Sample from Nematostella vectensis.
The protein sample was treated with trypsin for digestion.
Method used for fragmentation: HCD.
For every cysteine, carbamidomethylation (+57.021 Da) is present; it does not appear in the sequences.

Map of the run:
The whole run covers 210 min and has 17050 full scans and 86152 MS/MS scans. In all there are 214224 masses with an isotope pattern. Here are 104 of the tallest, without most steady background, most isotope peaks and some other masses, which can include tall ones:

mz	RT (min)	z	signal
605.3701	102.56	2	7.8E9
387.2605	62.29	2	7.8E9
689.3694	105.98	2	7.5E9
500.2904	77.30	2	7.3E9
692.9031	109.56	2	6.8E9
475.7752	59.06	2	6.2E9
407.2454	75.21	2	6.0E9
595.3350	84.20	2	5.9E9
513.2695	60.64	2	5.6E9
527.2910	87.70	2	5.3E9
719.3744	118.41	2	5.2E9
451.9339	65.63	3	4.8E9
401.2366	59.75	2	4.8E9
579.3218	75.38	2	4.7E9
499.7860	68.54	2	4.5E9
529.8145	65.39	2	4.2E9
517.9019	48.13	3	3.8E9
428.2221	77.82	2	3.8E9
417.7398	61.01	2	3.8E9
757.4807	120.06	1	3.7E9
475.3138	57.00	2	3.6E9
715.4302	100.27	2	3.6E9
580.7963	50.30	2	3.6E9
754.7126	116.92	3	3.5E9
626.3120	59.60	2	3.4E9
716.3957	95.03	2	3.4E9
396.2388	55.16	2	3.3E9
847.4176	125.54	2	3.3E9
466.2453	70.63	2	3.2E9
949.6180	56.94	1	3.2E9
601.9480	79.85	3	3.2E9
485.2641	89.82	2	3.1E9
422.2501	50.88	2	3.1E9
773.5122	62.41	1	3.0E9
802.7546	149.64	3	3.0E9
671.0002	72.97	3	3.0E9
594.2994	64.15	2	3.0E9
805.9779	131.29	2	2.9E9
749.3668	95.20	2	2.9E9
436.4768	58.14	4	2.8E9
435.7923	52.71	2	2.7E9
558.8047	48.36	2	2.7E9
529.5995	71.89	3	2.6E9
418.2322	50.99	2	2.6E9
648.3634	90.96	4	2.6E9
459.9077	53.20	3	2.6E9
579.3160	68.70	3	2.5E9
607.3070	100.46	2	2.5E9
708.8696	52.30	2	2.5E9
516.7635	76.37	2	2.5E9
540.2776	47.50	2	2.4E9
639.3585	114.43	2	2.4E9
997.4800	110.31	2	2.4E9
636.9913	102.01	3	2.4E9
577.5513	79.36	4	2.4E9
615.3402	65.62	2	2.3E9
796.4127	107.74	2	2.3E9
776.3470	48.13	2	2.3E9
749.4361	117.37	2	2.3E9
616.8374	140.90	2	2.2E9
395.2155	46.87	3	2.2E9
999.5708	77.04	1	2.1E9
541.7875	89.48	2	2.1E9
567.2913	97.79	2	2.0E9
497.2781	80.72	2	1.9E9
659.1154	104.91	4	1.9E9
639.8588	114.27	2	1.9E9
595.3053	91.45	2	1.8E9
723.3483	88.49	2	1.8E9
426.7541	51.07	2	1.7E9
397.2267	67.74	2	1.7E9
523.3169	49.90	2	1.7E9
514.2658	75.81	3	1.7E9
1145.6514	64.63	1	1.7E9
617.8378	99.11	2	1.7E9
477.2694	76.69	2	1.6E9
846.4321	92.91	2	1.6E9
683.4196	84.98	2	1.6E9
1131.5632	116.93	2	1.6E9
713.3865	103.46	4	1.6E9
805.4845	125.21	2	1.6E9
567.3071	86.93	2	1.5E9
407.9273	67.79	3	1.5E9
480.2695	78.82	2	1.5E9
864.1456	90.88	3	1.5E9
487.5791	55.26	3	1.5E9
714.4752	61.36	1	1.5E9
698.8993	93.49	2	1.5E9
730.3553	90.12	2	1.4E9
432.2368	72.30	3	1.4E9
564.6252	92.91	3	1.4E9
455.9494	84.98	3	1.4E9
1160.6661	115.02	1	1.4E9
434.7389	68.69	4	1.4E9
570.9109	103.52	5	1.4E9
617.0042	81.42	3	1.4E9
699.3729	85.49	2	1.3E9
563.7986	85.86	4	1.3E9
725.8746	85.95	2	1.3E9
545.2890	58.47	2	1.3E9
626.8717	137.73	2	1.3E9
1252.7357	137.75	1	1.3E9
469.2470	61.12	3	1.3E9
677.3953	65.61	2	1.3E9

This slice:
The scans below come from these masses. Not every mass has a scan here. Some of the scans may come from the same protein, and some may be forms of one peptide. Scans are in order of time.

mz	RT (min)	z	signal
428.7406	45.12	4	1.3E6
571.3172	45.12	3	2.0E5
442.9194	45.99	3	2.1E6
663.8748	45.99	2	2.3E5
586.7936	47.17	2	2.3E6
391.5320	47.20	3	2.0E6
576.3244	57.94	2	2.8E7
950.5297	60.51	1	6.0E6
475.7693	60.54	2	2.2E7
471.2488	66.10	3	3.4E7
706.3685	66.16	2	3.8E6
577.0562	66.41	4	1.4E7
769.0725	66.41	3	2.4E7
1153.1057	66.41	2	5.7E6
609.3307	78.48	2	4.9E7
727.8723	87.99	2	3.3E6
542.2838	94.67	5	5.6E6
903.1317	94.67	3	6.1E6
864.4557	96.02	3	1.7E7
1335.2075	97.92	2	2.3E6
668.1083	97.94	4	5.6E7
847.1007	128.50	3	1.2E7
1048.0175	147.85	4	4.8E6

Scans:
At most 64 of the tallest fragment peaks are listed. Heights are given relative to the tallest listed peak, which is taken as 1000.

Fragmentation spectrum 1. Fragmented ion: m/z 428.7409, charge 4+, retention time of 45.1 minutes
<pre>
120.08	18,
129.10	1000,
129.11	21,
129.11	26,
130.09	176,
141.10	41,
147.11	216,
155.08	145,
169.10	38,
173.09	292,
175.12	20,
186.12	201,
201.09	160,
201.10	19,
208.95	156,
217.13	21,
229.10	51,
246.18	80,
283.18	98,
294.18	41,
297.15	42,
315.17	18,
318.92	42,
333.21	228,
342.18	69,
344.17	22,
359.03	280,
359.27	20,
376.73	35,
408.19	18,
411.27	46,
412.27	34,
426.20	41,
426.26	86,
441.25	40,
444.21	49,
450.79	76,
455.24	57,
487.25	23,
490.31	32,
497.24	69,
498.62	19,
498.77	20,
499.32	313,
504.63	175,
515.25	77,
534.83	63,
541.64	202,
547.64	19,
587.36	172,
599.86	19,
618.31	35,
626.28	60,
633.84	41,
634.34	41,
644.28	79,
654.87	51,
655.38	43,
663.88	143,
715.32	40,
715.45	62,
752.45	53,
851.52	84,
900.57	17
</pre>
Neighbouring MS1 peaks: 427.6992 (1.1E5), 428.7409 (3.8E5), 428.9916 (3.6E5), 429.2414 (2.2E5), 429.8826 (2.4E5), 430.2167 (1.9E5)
Top candidate: AEGKEEAPGKKPMLVK (confidence 99%)
From: 60S ribosomal protein L7a (NEMVEDRAFT_v1g236492, A7RN14)
Ion assignments:
<pre>
120.08	18 = unknown,
129.10	1000 = y1-H2O,
129.11	21 = unknown,
129.11	26 = unknown,
130.09	176 = y1-NH3,
141.10	41 = internal AP-CO,
147.11	216 = y1,
155.08	145 = internal PG,
169.10	38 = internal AP,
173.09	292 = a2,
175.12	20 = unknown,
186.12	201 = internal GK,
201.09	160 = b2,
201.10	19 = internal PM-CO,
208.95	156 = unknown,
217.13	21 = unknown,
229.10	51 = internal PM,
246.18	80 = y2,
283.18	98 = internal PGK,
294.18	41 = y5++,
297.15	42 = internal EGK-H2O,
315.17	18 = internal EGK,
318.92	42 = unknown,
333.21	228 = y9+++,
342.18	69 = internal PML,
344.17	22 = unknown,
359.03	280 = unknown,
359.27	20 = y3,
376.73	35 = unknown,
408.19	18 = unknown,
411.27	46 = internal PGKK,
412.27	34 = unknown,
426.20	41 = b9-H2O++,
426.26	86 = unknown,
441.25	40 = internal PMLV,
444.21	49 = internal EGKE,
450.79	76 = y8++,
455.24	57 = unknown,
487.25	23 = a5,
490.31	32 = y4,
497.24	69 = b5-H2O,
498.62	19 = unknown,
498.77	20 = unknown,
499.32	313 = y9++,
504.63	175 = y14+++,
515.25	77 = b5,
534.83	63 = y10++,
541.64	202 = unknown,
547.64	19 = y15+++,
587.36	172 = y5,
599.86	19 = unknown,
618.31	35 = unknown,
626.28	60 = b6-H2O,
633.84	41 = unknown,
634.34	41 = unknown,
644.28	79 = b6,
654.87	51 = y12-H2O++,
655.38	43 = unknown,
663.88	143 = y12++,
715.32	40 = b7,
715.45	62 = y6,
752.45	53 = unknown,
851.52	84 = unknown,
900.57	17 = y8
</pre>

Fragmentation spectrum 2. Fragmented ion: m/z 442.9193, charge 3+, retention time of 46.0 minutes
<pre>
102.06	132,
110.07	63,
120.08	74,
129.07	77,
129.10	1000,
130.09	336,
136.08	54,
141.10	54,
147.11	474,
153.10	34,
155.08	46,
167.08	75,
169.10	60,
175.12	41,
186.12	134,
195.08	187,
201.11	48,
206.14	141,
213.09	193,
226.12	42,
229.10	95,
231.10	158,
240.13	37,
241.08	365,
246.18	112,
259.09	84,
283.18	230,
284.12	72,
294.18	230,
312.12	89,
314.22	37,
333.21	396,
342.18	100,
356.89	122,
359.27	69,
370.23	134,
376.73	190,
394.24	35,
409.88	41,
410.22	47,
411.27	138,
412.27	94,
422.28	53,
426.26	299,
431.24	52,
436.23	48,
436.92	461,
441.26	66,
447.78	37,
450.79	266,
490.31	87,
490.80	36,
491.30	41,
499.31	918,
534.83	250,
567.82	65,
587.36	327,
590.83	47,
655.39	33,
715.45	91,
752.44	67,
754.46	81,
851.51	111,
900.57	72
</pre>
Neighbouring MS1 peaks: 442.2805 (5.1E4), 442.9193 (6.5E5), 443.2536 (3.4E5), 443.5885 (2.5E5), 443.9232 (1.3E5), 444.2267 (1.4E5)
Relative to scan 1, this peptide measures about 385.20 Da lighter. The peaks in common include that scan's y5, y5++, y6, y8, y8++, y9++, y9+++ and y10++. Moved by the same mass: that scan's b6 to 259.09 (b2 here).
Top candidate: EEAPGKKPMLVK (confidence 99%)
From: 60S ribosomal protein L7a (NEMVEDRAFT_v1g236492, A7RN14)
Ion assignments:
<pre>
102.06	132 = a1,
110.07	63 = unknown,
120.08	74 = unknown,
129.07	77 = unknown,
129.10	1000 = y1-H2O,
130.09	336 = y1-NH3,
136.08	54 = unknown,
141.10	54 = internal AP-CO,
147.11	474 = y1,
153.10	34 = unknown,
155.08	46 = internal PG,
167.08	75 = unknown,
169.10	60 = internal AP,
175.12	41 = unknown,
186.12	134 = internal GK,
195.08	187 = unknown,
201.11	48 = internal PM-CO,
206.14	141 = unknown,
213.09	193 = unknown,
226.12	42 = internal APG,
229.10	95 = internal PM,
231.10	158 = a2,
240.13	37 = unknown,
241.08	365 = b2-H2O,
246.18	112 = y2,
259.09	84 = b2,
283.18	230 = internal PGK,
284.12	72 = unknown,
294.18	230 = y5++,
312.12	89 = b3-H2O,
314.22	37 = internal GKK,
333.21	396 = y9+++,
342.18	100 = internal PML,
356.89	122 = y10+++,
359.27	69 = y3,
370.23	134 = unknown,
376.73	190 = unknown,
394.24	35 = unknown,
409.88	41 = unknown,
410.22	47 = b8-H2O++,
411.27	138 = internal PGKK,
412.27	94 = unknown,
422.28	53 = y7++,
426.26	299 = unknown,
431.24	52 = unknown,
436.23	48 = unknown,
436.92	461 = prec-H2O+++,
441.26	66 = internal PMLV,
447.78	37 = unknown,
450.79	266 = y8++,
490.31	87 = y4,
490.80	36 = y9-NH3++,
491.30	41 = y9-NH3++ isotope,
499.31	918 = y9++,
534.83	250 = y10++,
567.82	65 = unknown,
587.36	327 = y5,
590.83	47 = unknown,
655.39	33 = unknown,
715.45	91 = y6,
752.44	67 = unknown,
754.46	81 = unknown,
851.51	111 = unknown,
900.57	72 = y8
</pre>

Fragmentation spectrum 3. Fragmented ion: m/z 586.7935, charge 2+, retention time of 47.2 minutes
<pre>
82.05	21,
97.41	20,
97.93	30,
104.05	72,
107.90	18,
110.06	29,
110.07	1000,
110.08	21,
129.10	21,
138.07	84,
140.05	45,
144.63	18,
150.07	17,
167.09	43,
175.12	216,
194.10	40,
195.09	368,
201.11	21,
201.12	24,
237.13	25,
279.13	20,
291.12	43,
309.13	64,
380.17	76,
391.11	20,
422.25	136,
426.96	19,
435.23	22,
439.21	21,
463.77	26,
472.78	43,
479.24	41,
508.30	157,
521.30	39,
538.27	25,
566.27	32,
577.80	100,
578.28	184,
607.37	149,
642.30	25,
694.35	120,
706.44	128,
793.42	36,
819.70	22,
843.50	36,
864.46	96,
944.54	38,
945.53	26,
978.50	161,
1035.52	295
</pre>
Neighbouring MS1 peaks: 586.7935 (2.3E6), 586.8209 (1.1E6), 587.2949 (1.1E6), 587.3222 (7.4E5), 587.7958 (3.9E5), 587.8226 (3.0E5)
Top candidate: HGNAVYLNER (confidence 99%)
From: Propionyl-CoA carboxylase alpha chain, mitochondrial (NEMVEDRAFT_v1g171935, A7SLP5)
Ion assignments:
<pre>
82.05	21 = unknown,
97.41	20 = unknown,
97.93	30 = unknown,
104.05	72 = unknown,
107.90	18 = unknown,
110.06	29 = unknown,
110.07	1000 = imm H,
110.08	21 = unknown,
129.10	21 = unknown,
138.07	84 = unknown,
140.05	45 = unknown,
144.63	18 = unknown,
150.07	17 = unknown,
167.09	43 = a2,
175.12	216 = y1,
194.10	40 = unknown,
195.09	368 = b2,
201.11	21 = unknown,
201.12	24 = unknown,
237.13	25 = unknown,
279.13	20 = unknown,
291.12	43 = b3-H2O,
309.13	64 = b3,
380.17	76 = b4,
391.11	20 = unknown,
422.25	136 = unknown,
426.96	19 = unknown,
435.23	22 = unknown,
439.21	21 = unknown,
463.77	26 = unknown,
472.78	43 = unknown,
479.24	41 = b5,
508.30	157 = unknown,
521.30	39 = unknown,
538.27	25 = unknown,
566.27	32 = unknown,
577.80	100 = unknown,
578.28	184 = prec-NH3++,
607.37	149 = unknown,
642.30	25 = b6,
694.35	120 = y5,
706.44	128 = unknown,
793.42	36 = y6,
819.70	22 = unknown,
843.50	36 = unknown,
864.46	96 = y7,
944.54	38 = unknown,
945.53	26 = unknown,
978.50	161 = y8,
1035.52	295 = y9
</pre>

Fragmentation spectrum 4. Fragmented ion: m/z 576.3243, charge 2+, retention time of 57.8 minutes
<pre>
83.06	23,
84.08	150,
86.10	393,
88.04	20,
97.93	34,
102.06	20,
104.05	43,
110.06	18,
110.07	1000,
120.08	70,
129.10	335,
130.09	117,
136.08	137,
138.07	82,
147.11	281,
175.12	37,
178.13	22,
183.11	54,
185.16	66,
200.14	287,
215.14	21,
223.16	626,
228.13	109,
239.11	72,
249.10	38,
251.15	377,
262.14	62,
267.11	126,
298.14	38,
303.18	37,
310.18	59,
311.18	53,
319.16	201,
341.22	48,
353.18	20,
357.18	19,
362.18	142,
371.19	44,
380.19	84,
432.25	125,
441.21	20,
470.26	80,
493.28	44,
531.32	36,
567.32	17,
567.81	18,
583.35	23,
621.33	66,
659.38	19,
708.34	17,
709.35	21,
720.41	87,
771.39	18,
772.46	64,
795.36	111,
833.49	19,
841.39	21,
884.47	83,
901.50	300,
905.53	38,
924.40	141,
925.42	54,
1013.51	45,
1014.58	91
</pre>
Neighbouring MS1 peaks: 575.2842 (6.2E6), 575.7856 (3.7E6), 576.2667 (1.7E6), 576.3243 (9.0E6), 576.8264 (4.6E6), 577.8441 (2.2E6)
Top candidate: HIEIQVIGDK (confidence 99%)
From: Propionyl-CoA carboxylase alpha chain, mitochondrial (NEMVEDRAFT_v1g171935, A7SLP5)
Ion assignments:
<pre>
83.06	23 = unknown,
84.08	150 = imm K-NH3,
86.10	393 = imm L/I,
88.04	20 = imm D,
97.93	34 = unknown,
102.06	20 = imm E,
104.05	43 = unknown,
110.06	18 = unknown,
110.07	1000 = imm H,
120.08	70 = unknown,
129.10	335 = y1-H2O,
130.09	117 = y1-NH3,
136.08	137 = unknown,
138.07	82 = unknown,
147.11	281 = y1,
175.12	37 = unknown,
178.13	22 = unknown,
183.11	54 = unknown,
185.16	66 = unknown,
200.14	287 = internal QV-CO,
215.14	21 = unknown,
223.16	626 = a2,
228.13	109 = internal QV,
239.11	72 = unknown,
249.10	38 = unknown,
251.15	377 = b2,
262.14	62 = y2,
267.11	126 = unknown,
298.14	38 = unknown,
303.18	37 = unknown,
310.18	59 = unknown,
311.18	53 = b5++,
319.16	201 = y3,
341.22	48 = internal IQV,
353.18	20 = internal EIQ-H2O,
357.18	19 = unknown,
362.18	142 = b3-H2O,
371.19	44 = internal EIQ,
380.19	84 = b3,
432.25	125 = y4,
441.21	20 = unknown,
470.26	80 = internal EIQV,
493.28	44 = b4,
531.32	36 = y5,
567.32	17 = prec-H2O++,
567.81	18 = prec-NH3++,
583.35	23 = unknown,
621.33	66 = b5,
659.38	19 = y6,
708.34	17 = unknown,
709.35	21 = unknown,
720.41	87 = b6,
771.39	18 = unknown,
772.46	64 = y7,
795.36	111 = unknown,
833.49	19 = b7,
841.39	21 = unknown,
884.47	83 = y8-NH3,
901.50	300 = y8,
905.53	38 = unknown,
924.40	141 = unknown,
925.42	54 = unknown,
1013.51	45 = unknown,
1014.58	91 = y9
</pre>

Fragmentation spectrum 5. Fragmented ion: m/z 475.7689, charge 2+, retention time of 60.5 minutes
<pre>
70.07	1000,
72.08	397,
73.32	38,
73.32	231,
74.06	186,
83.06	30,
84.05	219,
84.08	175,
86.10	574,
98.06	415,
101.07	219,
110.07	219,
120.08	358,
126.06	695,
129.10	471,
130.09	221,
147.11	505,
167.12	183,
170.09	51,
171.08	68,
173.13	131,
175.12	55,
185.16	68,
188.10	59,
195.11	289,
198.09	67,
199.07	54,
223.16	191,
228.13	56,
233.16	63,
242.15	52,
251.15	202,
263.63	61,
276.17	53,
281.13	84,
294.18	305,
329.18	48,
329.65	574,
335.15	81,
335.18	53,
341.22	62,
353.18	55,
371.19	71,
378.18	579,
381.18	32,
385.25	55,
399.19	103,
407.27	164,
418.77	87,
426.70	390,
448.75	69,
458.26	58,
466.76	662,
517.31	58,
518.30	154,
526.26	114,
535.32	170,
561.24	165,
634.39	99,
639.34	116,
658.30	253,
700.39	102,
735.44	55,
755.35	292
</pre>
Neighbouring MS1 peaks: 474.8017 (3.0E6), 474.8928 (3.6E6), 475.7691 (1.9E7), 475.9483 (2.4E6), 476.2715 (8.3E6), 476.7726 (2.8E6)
Top candidate: QSTVQLFK (confidence 99%)
From: 60S ribosomal protein L7a (NEMVEDRAFT_v1g236492, A7RN14)
Ion assignments:
<pre>
70.07	1000 = unknown,
72.08	397 = imm V,
73.32	38 = unknown,
73.32	231 = unknown,
74.06	186 = imm T,
83.06	30 = unknown,
84.05	219 = imm Q-NH3,
84.08	175 = imm K-NH3,
86.10	574 = imm L/I,
98.06	415 = unknown,
101.07	219 = a1,
110.07	219 = unknown,
120.08	358 = imm F,
126.06	695 = unknown,
129.10	471 = y1-H2O,
130.09	221 = y1-NH3,
147.11	505 = y1,
167.12	183 = unknown,
170.09	51 = unknown,
171.08	68 = unknown,
173.13	131 = unknown,
175.12	55 = unknown,
185.16	68 = unknown,
188.10	59 = a2,
195.11	289 = unknown,
198.09	67 = b2-H2O,
199.07	54 = b2-NH3,
223.16	191 = unknown,
228.13	56 = unknown,
233.16	63 = unknown,
242.15	52 = unknown,
251.15	202 = unknown,
263.63	61 = unknown,
276.17	53 = y2-H2O,
281.13	84 = unknown,
294.18	305 = y2,
329.18	48 = internal TVQ,
329.65	574 = unknown,
335.15	81 = unknown,
335.18	53 = unknown,
341.22	62 = internal VQL,
353.18	55 = unknown,
371.19	71 = unknown,
378.18	579 = unknown,
381.18	32 = unknown,
385.25	55 = unknown,
399.19	103 = b4-NH3,
407.27	164 = y3,
418.77	87 = unknown,
426.70	390 = unknown,
448.75	69 = unknown,
458.26	58 = unknown,
466.76	662 = prec-H2O++,
517.31	58 = y4-H2O,
518.30	154 = y4-NH3,
526.26	114 = b5-H2O,
535.32	170 = y4,
561.24	165 = unknown,
634.39	99 = y5,
639.34	116 = unknown,
658.30	253 = unknown,
700.39	102 = unknown,
735.44	55 = y6,
755.35	292 = unknown
</pre>

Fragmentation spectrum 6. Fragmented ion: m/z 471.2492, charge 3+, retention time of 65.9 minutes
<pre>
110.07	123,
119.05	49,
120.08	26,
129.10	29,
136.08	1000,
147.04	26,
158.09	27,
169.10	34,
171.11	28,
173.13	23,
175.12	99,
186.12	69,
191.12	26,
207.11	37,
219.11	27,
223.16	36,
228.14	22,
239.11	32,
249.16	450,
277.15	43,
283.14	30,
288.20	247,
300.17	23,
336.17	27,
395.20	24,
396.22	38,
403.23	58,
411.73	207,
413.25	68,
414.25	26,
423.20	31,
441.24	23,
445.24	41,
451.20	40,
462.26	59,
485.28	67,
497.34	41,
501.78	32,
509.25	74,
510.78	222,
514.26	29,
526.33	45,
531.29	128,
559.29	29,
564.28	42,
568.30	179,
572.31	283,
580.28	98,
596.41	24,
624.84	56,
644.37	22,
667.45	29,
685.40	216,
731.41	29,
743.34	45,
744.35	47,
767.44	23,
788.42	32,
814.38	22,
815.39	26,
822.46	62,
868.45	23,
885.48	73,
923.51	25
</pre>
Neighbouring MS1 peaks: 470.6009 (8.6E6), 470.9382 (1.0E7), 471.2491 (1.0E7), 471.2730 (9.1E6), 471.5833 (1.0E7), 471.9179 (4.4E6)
Top candidate: YIDPTHISPNVR (confidence 99%)
From: Propionyl-CoA carboxylase alpha chain, mitochondrial (NEMVEDRAFT_v1g171935, A7SLP5)
Ion assignments:
<pre>
110.07	123 = imm H,
119.05	49 = unknown,
120.08	26 = unknown,
129.10	29 = unknown,
136.08	1000 = imm Y,
147.04	26 = unknown,
158.09	27 = y1-NH3,
169.10	34 = unknown,
171.11	28 = unknown,
173.13	23 = unknown,
175.12	99 = y1,
186.12	69 = unknown,
191.12	26 = unknown,
207.11	37 = unknown,
219.11	27 = unknown,
223.16	36 = unknown,
228.14	22 = unknown,
239.11	32 = internal TH,
249.16	450 = a2,
277.15	43 = b2,
283.14	30 = unknown,
288.20	247 = unknown,
300.17	23 = unknown,
336.17	27 = internal PTH,
395.20	24 = unknown,
396.22	38 = unknown,
403.23	58 = unknown,
411.73	207 = y7++,
413.25	68 = unknown,
414.25	26 = unknown,
423.20	31 = unknown,
441.24	23 = unknown,
445.24	41 = unknown,
451.20	40 = internal DPTH,
462.26	59 = y8++,
485.28	67 = y4,
497.34	41 = unknown,
501.78	32 = y9-H2O++,
509.25	74 = unknown,
510.78	222 = y9++,
514.26	29 = unknown,
526.33	45 = unknown,
531.29	128 = unknown,
559.29	29 = y10-H2O++,
564.28	42 = unknown,
568.30	179 = y10++,
572.31	283 = y5,
580.28	98 = unknown,
596.41	24 = unknown,
624.84	56 = y11++,
644.37	22 = unknown,
667.45	29 = unknown,
685.40	216 = y6,
731.41	29 = unknown,
743.34	45 = unknown,
744.35	47 = unknown,
767.44	23 = unknown,
788.42	32 = unknown,
814.38	22 = unknown,
815.39	26 = unknown,
822.46	62 = y7,
868.45	23 = unknown,
885.48	73 = unknown,
923.51	25 = y8
</pre>
Apparently also in the isolation window: GKVIVVAYANYGR (3+), giving b2 186.12, y3 395.20, b5 497.34, y4 509.25, y5 580.28, b6 596.41, b7 667.45, y6 743.34, y7 814.38

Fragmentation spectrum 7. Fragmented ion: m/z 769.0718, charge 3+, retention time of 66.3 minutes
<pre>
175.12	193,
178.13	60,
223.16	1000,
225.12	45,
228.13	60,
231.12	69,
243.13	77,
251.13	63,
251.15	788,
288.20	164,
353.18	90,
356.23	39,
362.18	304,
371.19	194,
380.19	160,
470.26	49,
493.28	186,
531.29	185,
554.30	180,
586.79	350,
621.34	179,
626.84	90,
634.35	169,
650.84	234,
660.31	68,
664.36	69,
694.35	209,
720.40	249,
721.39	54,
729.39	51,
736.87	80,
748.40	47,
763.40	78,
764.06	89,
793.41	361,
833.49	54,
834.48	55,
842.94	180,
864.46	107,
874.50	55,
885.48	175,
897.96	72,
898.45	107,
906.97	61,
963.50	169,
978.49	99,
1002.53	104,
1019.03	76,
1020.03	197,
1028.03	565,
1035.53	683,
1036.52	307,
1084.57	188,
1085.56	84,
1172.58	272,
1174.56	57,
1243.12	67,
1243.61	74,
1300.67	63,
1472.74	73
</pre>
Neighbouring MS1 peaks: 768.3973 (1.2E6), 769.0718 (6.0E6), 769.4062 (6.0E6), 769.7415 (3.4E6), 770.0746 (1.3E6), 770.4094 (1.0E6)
Against scan 3, the neutral mass is about 1132.62 Da heavier. Shared peaks include that scan's y1, y5, y6, y7, y8 and y9.
Top candidate: HIEIQVIGDKHGNAVYLNER (confidence 99%)
From: Propionyl-CoA carboxylase alpha chain, mitochondrial (NEMVEDRAFT_v1g171935, A7SLP5)
Ion assignments:
<pre>
175.12	193 = y1,
178.13	60 = unknown,
223.16	1000 = a2,
225.12	45 = internal IE-H2O,
228.13	60 = internal QV,
231.12	69 = unknown,
243.13	77 = internal IE,
251.13	63 = unknown,
251.15	788 = b2,
288.20	164 = unknown,
353.18	90 = internal EIQ-H2O,
356.23	39 = unknown,
362.18	304 = b3-H2O,
371.19	194 = internal EIQ,
380.19	160 = b3,
470.26	49 = internal EIQV,
493.28	186 = b4,
531.29	185 = y4,
554.30	180 = unknown,
586.79	350 = y10++,
621.34	179 = b5,
626.84	90 = b11-H2O++,
634.35	169 = unknown,
650.84	234 = y11++,
660.31	68 = unknown,
664.36	69 = b12++,
694.35	209 = y5,
720.40	249 = b6,
721.39	54 = unknown,
729.39	51 = unknown,
736.87	80 = y13++,
748.40	47 = unknown,
763.40	78 = prec-NH3+++,
764.06	89 = unknown,
793.41	361 = y6,
833.49	54 = b7,
834.48	55 = unknown,
842.94	180 = y15++,
864.46	107 = y7,
874.50	55 = unknown,
885.48	175 = unknown,
897.96	72 = y16-H2O++,
898.45	107 = y16-NH3++,
906.97	61 = y16++,
963.50	169 = y17++,
978.49	99 = y8,
1002.53	104 = unknown,
1019.03	76 = y18-H2O++,
1020.03	197 = unknown,
1028.03	565 = y18++,
1035.53	683 = y9,
1036.52	307 = unknown,
1084.57	188 = y19++,
1085.56	84 = unknown,
1172.58	272 = y10,
1174.56	57 = unknown,
1243.12	67 = unknown,
1243.61	74 = unknown,
1300.67	63 = y11,
1472.74	73 = y13
</pre>

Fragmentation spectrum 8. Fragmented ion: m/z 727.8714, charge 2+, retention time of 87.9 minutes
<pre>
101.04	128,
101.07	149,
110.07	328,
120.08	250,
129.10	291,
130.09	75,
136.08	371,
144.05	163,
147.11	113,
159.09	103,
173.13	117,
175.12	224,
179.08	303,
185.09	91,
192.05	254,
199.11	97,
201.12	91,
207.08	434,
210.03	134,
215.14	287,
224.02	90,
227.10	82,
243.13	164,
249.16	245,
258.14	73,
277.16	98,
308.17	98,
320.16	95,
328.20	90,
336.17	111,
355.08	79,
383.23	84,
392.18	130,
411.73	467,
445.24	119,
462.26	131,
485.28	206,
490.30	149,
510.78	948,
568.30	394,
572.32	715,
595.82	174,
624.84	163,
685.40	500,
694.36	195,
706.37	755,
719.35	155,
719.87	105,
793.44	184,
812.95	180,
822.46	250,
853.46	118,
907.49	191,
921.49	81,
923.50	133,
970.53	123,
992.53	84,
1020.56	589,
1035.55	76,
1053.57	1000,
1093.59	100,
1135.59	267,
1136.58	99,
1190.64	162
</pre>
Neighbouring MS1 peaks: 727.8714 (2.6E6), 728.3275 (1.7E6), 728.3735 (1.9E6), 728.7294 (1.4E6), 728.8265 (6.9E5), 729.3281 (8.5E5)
Against scan 6, this peptide measures about 43.00 Da heavier. The peaks in common include scan 6's y5, y6, y7, y7++, y8++, y9++, y10++ and y11++. Moved by the same mass: that scan's b2 to 320.16.
Top candidate: [+43.0058]-YIDPTHISPNVR (confidence 90%)
From: Propionyl-CoA carboxylase alpha chain, mitochondrial (NEMVEDRAFT_v1g171935, A7SLP5)
Ion assignments:
<pre>
101.04	128 = unknown,
101.07	149 = unknown,
110.07	328 = imm H,
120.08	250 = unknown,
129.10	291 = unknown,
130.09	75 = unknown,
136.08	371 = imm Y,
144.05	163 = unknown,
147.11	113 = unknown,
159.09	103 = unknown,
173.13	117 = internal IS-CO,
175.12	224 = y1,
179.08	303 = a1,
185.09	91 = internal SP,
192.05	254 = unknown,
199.11	97 = internal PT,
201.12	91 = internal IS,
207.08	434 = b1,
210.03	134 = unknown,
215.14	287 = unknown,
224.02	90 = unknown,
227.10	82 = unknown,
243.13	164 = unknown,
249.16	245 = unknown,
258.14	73 = unknown,
277.16	98 = unknown,
308.17	98 = unknown,
320.16	95 = b2,
328.20	90 = unknown,
336.17	111 = internal PTH,
355.08	79 = unknown,
383.23	84 = unknown,
392.18	130 = unknown,
411.73	467 = y7++,
445.24	119 = unknown,
462.26	131 = y8++,
485.28	206 = y4,
490.30	149 = unknown,
510.78	948 = y9++,
568.30	394 = y10++,
572.32	715 = y5,
595.82	174 = unknown,
624.84	163 = y11++,
685.40	500 = y6,
694.36	195 = unknown,
706.37	755 = unknown,
719.35	155 = prec-NH3++,
719.87	105 = unknown,
793.44	184 = unknown,
812.95	180 = unknown,
822.46	250 = y7,
853.46	118 = unknown,
907.49	191 = unknown,
921.49	81 = unknown,
923.50	133 = unknown,
970.53	123 = unknown,
992.53	84 = unknown,
1020.56	589 = y9,
1035.55	76 = unknown,
1053.57	1000 = unknown,
1093.59	100 = unknown,
1135.59	267 = y10,
1136.58	99 = unknown,
1190.64	162 = unknown
</pre>

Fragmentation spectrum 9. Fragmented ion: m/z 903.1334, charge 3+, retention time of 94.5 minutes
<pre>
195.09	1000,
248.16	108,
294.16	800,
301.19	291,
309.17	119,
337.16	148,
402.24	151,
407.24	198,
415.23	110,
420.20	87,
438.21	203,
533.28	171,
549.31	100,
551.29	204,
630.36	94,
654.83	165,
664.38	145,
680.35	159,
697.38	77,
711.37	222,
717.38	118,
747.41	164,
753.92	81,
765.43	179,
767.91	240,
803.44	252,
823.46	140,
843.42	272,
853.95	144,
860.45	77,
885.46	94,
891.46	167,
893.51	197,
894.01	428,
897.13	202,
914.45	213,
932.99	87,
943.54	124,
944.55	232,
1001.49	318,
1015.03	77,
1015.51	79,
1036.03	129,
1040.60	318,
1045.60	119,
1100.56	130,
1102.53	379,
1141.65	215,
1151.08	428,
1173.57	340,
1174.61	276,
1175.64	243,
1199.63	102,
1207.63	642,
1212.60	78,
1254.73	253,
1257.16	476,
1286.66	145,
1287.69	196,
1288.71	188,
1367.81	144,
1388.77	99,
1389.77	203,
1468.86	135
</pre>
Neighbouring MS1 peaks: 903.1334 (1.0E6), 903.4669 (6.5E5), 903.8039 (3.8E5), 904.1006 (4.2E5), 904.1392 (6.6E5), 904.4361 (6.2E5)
Top candidate: GHVLTEKEREELLATSAYMFVQR (confidence 99%)
From: Propionyl-CoA carboxylase alpha chain, mitochondrial (NEMVEDRAFT_v1g171935, A7SLP5)
Ion assignments:
<pre>
195.09	1000 = b2,
248.16	108 = unknown,
294.16	800 = b3,
301.19	291 = unknown,
309.17	119 = unknown,
337.16	148 = unknown,
402.24	151 = unknown,
407.24	198 = b4,
415.23	110 = unknown,
420.20	87 = unknown,
438.21	203 = unknown,
533.28	171 = unknown,
549.31	100 = y4,
551.29	204 = unknown,
630.36	94 = unknown,
654.83	165 = b11++,
664.38	145 = unknown,
680.35	159 = y5,
697.38	77 = unknown,
711.37	222 = b12++,
717.38	118 = unknown,
747.41	164 = b7-H2O,
753.92	81 = unknown,
765.43	179 = b7,
767.91	240 = b13++,
803.44	252 = b14++,
823.46	140 = unknown,
843.42	272 = y6,
853.95	144 = b15++,
860.45	77 = unknown,
885.46	94 = unknown,
891.46	167 = unknown,
893.51	197 = unknown,
894.01	428 = unknown,
897.13	202 = prec-H2O+++,
914.45	213 = y7,
932.99	87 = b17++,
943.54	124 = unknown,
944.55	232 = unknown,
1001.49	318 = y8,
1015.03	77 = unknown,
1015.51	79 = unknown,
1036.03	129 = y17++,
1040.60	318 = unknown,
1045.60	119 = unknown,
1100.56	130 = y18++,
1102.53	379 = y9,
1141.65	215 = unknown,
1151.08	428 = y19++,
1173.57	340 = y10,
1174.61	276 = unknown,
1175.64	243 = unknown,
1199.63	102 = unknown,
1207.63	642 = y20++,
1212.60	78 = unknown,
1254.73	253 = unknown,
1257.16	476 = y21++,
1286.66	145 = y11,
1287.69	196 = unknown,
1288.71	188 = unknown,
1367.81	144 = unknown,
1388.77	99 = unknown,
1389.77	203 = unknown,
1468.86	135 = unknown
</pre>

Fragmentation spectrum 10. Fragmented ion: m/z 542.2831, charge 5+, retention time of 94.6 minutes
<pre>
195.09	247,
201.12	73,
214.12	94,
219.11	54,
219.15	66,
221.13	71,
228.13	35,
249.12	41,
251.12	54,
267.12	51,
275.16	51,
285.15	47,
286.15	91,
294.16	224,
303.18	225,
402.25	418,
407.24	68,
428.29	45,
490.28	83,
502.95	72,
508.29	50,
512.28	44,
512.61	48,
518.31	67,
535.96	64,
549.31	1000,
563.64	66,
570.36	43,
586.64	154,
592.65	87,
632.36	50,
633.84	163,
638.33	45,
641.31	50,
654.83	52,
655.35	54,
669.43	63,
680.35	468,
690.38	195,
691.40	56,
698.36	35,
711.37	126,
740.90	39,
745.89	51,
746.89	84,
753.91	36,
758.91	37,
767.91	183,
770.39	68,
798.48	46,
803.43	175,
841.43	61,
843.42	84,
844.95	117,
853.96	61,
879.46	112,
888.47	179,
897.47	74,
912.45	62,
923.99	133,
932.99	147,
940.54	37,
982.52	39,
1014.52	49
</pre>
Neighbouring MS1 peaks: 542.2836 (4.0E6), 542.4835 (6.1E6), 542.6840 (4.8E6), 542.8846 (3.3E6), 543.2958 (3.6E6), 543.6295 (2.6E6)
The same neutral mass as scan 9, in a different charge state and at about the same time. The peaks in common include that scan's b12++, b13++, b14++, b15++, b17++, y4, y5 and y6.
Top candidate: GHVLTEKEREELLATSAYMFVQR (confidence 99%)
From: Propionyl-CoA carboxylase alpha chain, mitochondrial (NEMVEDRAFT_v1g171935, A7SLP5)
Ion assignments:
<pre>
195.09	247 = b2,
201.12	73 = unknown,
214.12	94 = unknown,
219.11	54 = unknown,
219.15	66 = unknown,
221.13	71 = unknown,
228.13	35 = internal VQ,
249.12	41 = unknown,
251.12	54 = unknown,
267.12	51 = unknown,
275.16	51 = y4++,
285.15	47 = unknown,
286.15	91 = y2-NH3,
294.16	224 = b3,
303.18	225 = y2,
402.25	418 = y3,
407.24	68 = b4,
428.29	45 = unknown,
490.28	83 = b5-H2O,
502.95	72 = unknown,
508.29	50 = b5,
512.28	44 = b13+++,
512.61	48 = b13+++ isotope,
518.31	67 = unknown,
535.96	64 = b14+++,
549.31	1000 = y4,
563.64	66 = unknown,
570.36	43 = unknown,
586.64	154 = unknown,
592.65	87 = unknown,
632.36	50 = unknown,
633.84	163 = unknown,
638.33	45 = unknown,
641.31	50 = unknown,
654.83	52 = b11++,
655.35	54 = unknown,
669.43	63 = unknown,
680.35	468 = y5,
690.38	195 = unknown,
691.40	56 = unknown,
698.36	35 = unknown,
711.37	126 = b12++,
740.90	39 = unknown,
745.89	51 = unknown,
746.89	84 = unknown,
753.91	36 = unknown,
758.91	37 = b13-H2O++,
767.91	183 = b13++,
770.39	68 = unknown,
798.48	46 = unknown,
803.43	175 = b14++,
841.43	61 = unknown,
843.42	84 = y6,
844.95	117 = b15-H2O++,
853.96	61 = b15++,
879.46	112 = unknown,
888.47	179 = b16-H2O++,
897.47	74 = b16++,
912.45	62 = unknown,
923.99	133 = b17-H2O++,
932.99	147 = b17++,
940.54	37 = unknown,
982.52	39 = unknown,
1014.52	49 = b18++
</pre>

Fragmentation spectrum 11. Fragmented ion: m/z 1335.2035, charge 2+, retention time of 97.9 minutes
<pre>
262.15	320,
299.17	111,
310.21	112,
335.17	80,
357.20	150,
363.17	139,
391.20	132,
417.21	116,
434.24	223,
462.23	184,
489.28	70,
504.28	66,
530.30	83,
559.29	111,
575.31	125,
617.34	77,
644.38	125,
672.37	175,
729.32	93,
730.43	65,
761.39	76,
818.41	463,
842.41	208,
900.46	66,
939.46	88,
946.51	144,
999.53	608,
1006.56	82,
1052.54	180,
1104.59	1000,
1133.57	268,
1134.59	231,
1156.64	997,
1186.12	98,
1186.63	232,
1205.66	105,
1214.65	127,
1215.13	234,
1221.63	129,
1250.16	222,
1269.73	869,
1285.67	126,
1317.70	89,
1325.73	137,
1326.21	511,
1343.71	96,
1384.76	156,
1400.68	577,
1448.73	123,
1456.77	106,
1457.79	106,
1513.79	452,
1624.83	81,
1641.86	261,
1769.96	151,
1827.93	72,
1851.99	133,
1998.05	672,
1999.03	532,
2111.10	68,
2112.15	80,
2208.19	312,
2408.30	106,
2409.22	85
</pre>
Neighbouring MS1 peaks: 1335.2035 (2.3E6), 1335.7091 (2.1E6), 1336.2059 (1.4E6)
Top candidate: VAAGYPLPMKQEDIPLKGWAIESR (confidence 99%)
From: Propionyl-CoA carboxylase alpha chain, mitochondrial (NEMVEDRAFT_v1g171935, A7SLP5)
Ion assignments:
<pre>
262.15	320 = y2,
299.17	111 = b4,
310.21	112 = unknown,
335.17	80 = unknown,
357.20	150 = internal PMK,
363.17	139 = internal AAGY,
391.20	132 = y3,
417.21	116 = unknown,
434.24	223 = a5,
462.23	184 = b5,
489.28	70 = unknown,
504.28	66 = y4,
530.30	83 = unknown,
559.29	111 = b6,
575.31	125 = y5,
617.34	77 = unknown,
644.38	125 = a7,
672.37	175 = b7,
729.32	93 = internal PMKQED,
730.43	65 = unknown,
761.39	76 = y6,
818.41	463 = y7,
842.41	208 = unknown,
900.46	66 = b9,
939.46	88 = unknown,
946.51	144 = y8,
999.53	608 = y17++,
1006.56	82 = unknown,
1052.54	180 = unknown,
1104.59	1000 = y19++,
1133.57	268 = unknown,
1134.59	231 = unknown,
1156.64	997 = y10,
1186.12	98 = y20++,
1186.63	232 = y20++ isotope,
1205.66	105 = unknown,
1214.65	127 = y21++,
1215.13	234 = unknown,
1221.63	129 = unknown,
1250.16	222 = y22++,
1269.73	869 = y11,
1285.67	126 = b12,
1317.70	89 = unknown,
1325.73	137 = unknown,
1326.21	511 = prec-H2O++,
1343.71	96 = unknown,
1384.76	156 = y12,
1400.68	577 = b13,
1448.73	123 = unknown,
1456.77	106 = unknown,
1457.79	106 = unknown,
1513.79	452 = b14,
1624.83	81 = y14-NH3,
1641.86	261 = y14,
1769.96	151 = y15,
1827.93	72 = unknown,
1851.99	133 = b17,
1998.05	672 = y17,
1999.03	532 = unknown,
2111.10	68 = y18,
2112.15	80 = unknown,
2208.19	312 = y19,
2408.30	106 = b22,
2409.22	85 = unknown
</pre>

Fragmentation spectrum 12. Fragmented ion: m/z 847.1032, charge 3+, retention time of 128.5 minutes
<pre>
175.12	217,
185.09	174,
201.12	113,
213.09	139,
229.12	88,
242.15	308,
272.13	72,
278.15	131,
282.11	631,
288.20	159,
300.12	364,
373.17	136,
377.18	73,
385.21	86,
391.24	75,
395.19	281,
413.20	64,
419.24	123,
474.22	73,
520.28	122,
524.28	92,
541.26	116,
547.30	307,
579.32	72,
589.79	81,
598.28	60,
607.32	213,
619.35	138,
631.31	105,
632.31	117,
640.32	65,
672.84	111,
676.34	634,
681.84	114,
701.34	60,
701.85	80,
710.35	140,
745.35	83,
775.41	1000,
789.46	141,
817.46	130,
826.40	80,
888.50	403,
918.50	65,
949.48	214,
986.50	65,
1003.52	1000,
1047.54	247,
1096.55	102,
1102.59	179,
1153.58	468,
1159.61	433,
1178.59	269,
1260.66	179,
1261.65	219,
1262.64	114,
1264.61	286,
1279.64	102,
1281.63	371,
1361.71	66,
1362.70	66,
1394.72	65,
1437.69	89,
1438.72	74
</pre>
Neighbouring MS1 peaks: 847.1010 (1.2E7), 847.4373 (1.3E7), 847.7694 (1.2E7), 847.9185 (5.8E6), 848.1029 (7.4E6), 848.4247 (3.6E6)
Top candidate: LQVEHPITEMTTGVDIVEQMIR (confidence 99%)
From: Propionyl-CoA carboxylase alpha chain, mitochondrial (NEMVEDRAFT_v1g171935, A7SLP5)
Ion assignments:
<pre>
175.12	217 = y1,
185.09	174 = unknown,
201.12	113 = internal VE-CO,
213.09	139 = unknown,
229.12	88 = internal VE,
242.15	308 = b2,
272.13	72 = internal GVD,
278.15	131 = unknown,
282.11	631 = unknown,
288.20	159 = y2,
300.12	364 = unknown,
373.17	136 = internal TGVD,
377.18	73 = unknown,
385.21	86 = internal GVDI,
391.24	75 = unknown,
395.19	281 = unknown,
413.20	64 = unknown,
419.24	123 = y3,
474.22	73 = unknown,
520.28	122 = unknown,
524.28	92 = b9++,
541.26	116 = unknown,
547.30	307 = y4,
579.32	72 = a5,
589.79	81 = b10++,
598.28	60 = unknown,
607.32	213 = b5,
619.35	138 = unknown,
631.31	105 = b11-H2O++,
632.31	117 = unknown,
640.32	65 = b11++,
672.84	111 = unknown,
676.34	634 = y5,
681.84	114 = b12-H2O++,
701.34	60 = unknown,
701.85	80 = unknown,
710.35	140 = b13-H2O++,
745.35	83 = unknown,
775.41	1000 = y6,
789.46	141 = unknown,
817.46	130 = b7,
826.40	80 = b15++,
888.50	403 = y7,
918.50	65 = b8,
949.48	214 = unknown,
986.50	65 = y8-NH3,
1003.52	1000 = y8,
1047.54	247 = b9,
1096.55	102 = unknown,
1102.59	179 = y9,
1153.58	468 = unknown,
1159.61	433 = y10,
1178.59	269 = b10,
1260.66	179 = y11,
1261.65	219 = unknown,
1262.64	114 = unknown,
1264.61	286 = unknown,
1279.64	102 = b11,
1281.63	371 = unknown,
1361.71	66 = y12,
1362.70	66 = y12 isotope,
1394.72	65 = unknown,
1437.69	89 = b13,
1438.72	74 = unknown
</pre>
Apparently also in the isolation window: DPSIQGFCGIVEIMK (2+), giving b2 213.09, y2 278.15, b3 300.12, y3 391.24, b4 413.20, y4 520.28, b5 541.26, b6 598.28, y5 619.35, b7 745.35, y7 789.46, y8 949.48, y9 1096.55, y10 1153.58, y11 1281.63, y12 1394.72

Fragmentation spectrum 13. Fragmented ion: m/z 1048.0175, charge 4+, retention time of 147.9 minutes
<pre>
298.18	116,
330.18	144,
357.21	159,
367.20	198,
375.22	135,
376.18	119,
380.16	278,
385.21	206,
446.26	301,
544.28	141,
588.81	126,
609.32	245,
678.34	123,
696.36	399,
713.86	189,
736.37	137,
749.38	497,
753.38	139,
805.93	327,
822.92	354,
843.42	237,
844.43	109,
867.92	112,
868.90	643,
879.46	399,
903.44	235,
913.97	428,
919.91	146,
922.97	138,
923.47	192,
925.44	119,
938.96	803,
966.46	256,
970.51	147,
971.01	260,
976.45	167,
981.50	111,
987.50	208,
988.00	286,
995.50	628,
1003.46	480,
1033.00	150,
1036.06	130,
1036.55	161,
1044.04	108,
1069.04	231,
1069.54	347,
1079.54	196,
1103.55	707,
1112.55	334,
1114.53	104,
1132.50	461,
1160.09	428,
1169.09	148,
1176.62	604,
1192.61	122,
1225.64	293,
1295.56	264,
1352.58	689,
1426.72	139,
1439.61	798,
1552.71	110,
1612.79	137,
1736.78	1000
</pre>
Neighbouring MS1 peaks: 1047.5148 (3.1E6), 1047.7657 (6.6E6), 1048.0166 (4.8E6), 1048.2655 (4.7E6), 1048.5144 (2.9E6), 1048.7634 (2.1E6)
Top candidate: NQSTSVDKVTAEQTSWELVCSLLGESYPINVTYIGDGK (confidence 60%)
From: Propionyl-CoA carboxylase alpha chain, mitochondrial (NEMVEDRAFT_v1g171935, A7SLP5), if the peptide is right
Ion assignments:
<pre>
298.18	116 = unknown,
330.18	144 = unknown,
357.21	159 = unknown,
367.20	198 = unknown,
375.22	135 = unknown,
376.18	119 = y4,
380.16	278 = unknown,
385.21	206 = unknown,
446.26	301 = unknown,
544.28	141 = unknown,
588.81	126 = y11++,
609.32	245 = unknown,
678.34	123 = unknown,
696.36	399 = unknown,
713.86	189 = y13++,
736.37	137 = unknown,
749.38	497 = unknown,
753.38	139 = y7,
805.93	327 = unknown,
822.92	354 = unknown,
843.42	237 = unknown,
844.43	109 = unknown,
867.92	112 = unknown,
868.90	643 = unknown,
879.46	399 = unknown,
903.44	235 = unknown,
913.97	428 = unknown,
919.91	146 = unknown,
922.97	138 = unknown,
923.47	192 = unknown,
925.44	119 = unknown,
938.96	803 = unknown,
966.46	256 = unknown,
970.51	147 = unknown,
971.01	260 = unknown,
976.45	167 = unknown,
981.50	111 = unknown,
987.50	208 = unknown,
988.00	286 = unknown,
995.50	628 = unknown,
1003.46	480 = unknown,
1033.00	150 = unknown,
1036.06	130 = unknown,
1036.55	161 = unknown,
1044.04	108 = unknown,
1069.04	231 = unknown,
1069.54	347 = unknown,
1079.54	196 = unknown,
1103.55	707 = unknown,
1112.55	334 = unknown,
1114.53	104 = b11-NH3,
1132.50	461 = unknown,
1160.09	428 = unknown,
1169.09	148 = unknown,
1176.62	604 = y11,
1192.61	122 = unknown,
1225.64	293 = unknown,
1295.56	264 = unknown,
1352.58	689 = unknown,
1426.72	139 = y13,
1439.61	798 = unknown,
1552.71	110 = unknown,
1612.79	137 = y15,
1736.78	1000 = unknown
</pre>

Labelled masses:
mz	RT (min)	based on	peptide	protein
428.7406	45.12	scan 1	AEGKEEAPGKKPMLVK	60S ribosomal protein L7a (A7RN14)
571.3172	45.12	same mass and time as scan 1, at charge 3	AEGKEEAPGKKPMLVK	60S ribosomal protein L7a (A7RN14)
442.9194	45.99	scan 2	EEAPGKKPMLVK	60S ribosomal protein L7a (A7RN14)
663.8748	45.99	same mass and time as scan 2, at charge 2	EEAPGKKPMLVK	60S ribosomal protein L7a (A7RN14)
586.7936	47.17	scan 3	HGNAVYLNER	Propionyl-CoA carboxylase alpha chain, mitochondrial (A7SLP5)
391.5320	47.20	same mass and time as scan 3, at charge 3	HGNAVYLNER	Propionyl-CoA carboxylase alpha chain, mitochondrial (A7SLP5)
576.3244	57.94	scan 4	HIEIQVIGDK	Propionyl-CoA carboxylase alpha chain, mitochondrial (A7SLP5)
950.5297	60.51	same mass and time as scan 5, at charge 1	QSTVQLFK	60S ribosomal protein L7a (A7RN14)
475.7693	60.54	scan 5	QSTVQLFK	60S ribosomal protein L7a (A7RN14)
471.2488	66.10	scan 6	YIDPTHISPNVR	Propionyl-CoA carboxylase alpha chain, mitochondrial (A7SLP5)
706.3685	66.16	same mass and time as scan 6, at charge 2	YIDPTHISPNVR	Propionyl-CoA carboxylase alpha chain, mitochondrial (A7SLP5)
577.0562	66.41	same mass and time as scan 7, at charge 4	HIEIQVIGDKHGNAVYLNER	Propionyl-CoA carboxylase alpha chain, mitochondrial (A7SLP5)
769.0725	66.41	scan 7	HIEIQVIGDKHGNAVYLNER	Propionyl-CoA carboxylase alpha chain, mitochondrial (A7SLP5)
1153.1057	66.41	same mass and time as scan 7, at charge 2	HIEIQVIGDKHGNAVYLNER	Propionyl-CoA carboxylase alpha chain, mitochondrial (A7SLP5)
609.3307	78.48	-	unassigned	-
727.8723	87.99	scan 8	[+43.0058]-YIDPTHISPNVR	Propionyl-CoA carboxylase alpha chain, mitochondrial (A7SLP5)
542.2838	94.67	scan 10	GHVLTEKEREELLATSAYMFVQR	Propionyl-CoA carboxylase alpha chain, mitochondrial (A7SLP5)
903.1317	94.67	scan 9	GHVLTEKEREELLATSAYMFVQR	Propionyl-CoA carboxylase alpha chain, mitochondrial (A7SLP5)
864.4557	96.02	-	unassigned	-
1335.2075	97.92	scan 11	VAAGYPLPMKQEDIPLKGWAIESR	Propionyl-CoA carboxylase alpha chain, mitochondrial (A7SLP5)
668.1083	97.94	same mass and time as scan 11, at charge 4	VAAGYPLPMKQEDIPLKGWAIESR	Propionyl-CoA carboxylase alpha chain, mitochondrial (A7SLP5)
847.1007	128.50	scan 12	LQVEHPITEMTTGVDIVEQMIR	Propionyl-CoA carboxylase alpha chain, mitochondrial (A7SLP5)
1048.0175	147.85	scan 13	NQSTSVDKVTAEQTSWELVCSLLGESYPINVTYIGDGK (uncertain)	Propionyl-CoA carboxylase alpha chain, mitochondrial (A7SLP5), if the peptide is right

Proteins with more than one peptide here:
- Scans 1, 2 and 5: 3 peptides of 60S ribosomal protein L7a (NEMVEDRAFT_v1g236492, A7RN14). These scans cover residues 90-97 and 122-137 of its 263 residues.
- Scans 3, 4, 6, 7, 8, 9, 10, 11 and 12: 7 peptides of Propionyl-CoA carboxylase alpha chain, mitochondrial (NEMVEDRAFT_v1g171935, A7SLP5). These scans cover residues 244-263, 329-374, 395-406 and 490-512 of its 710 residues. Scan 13 may belong here too.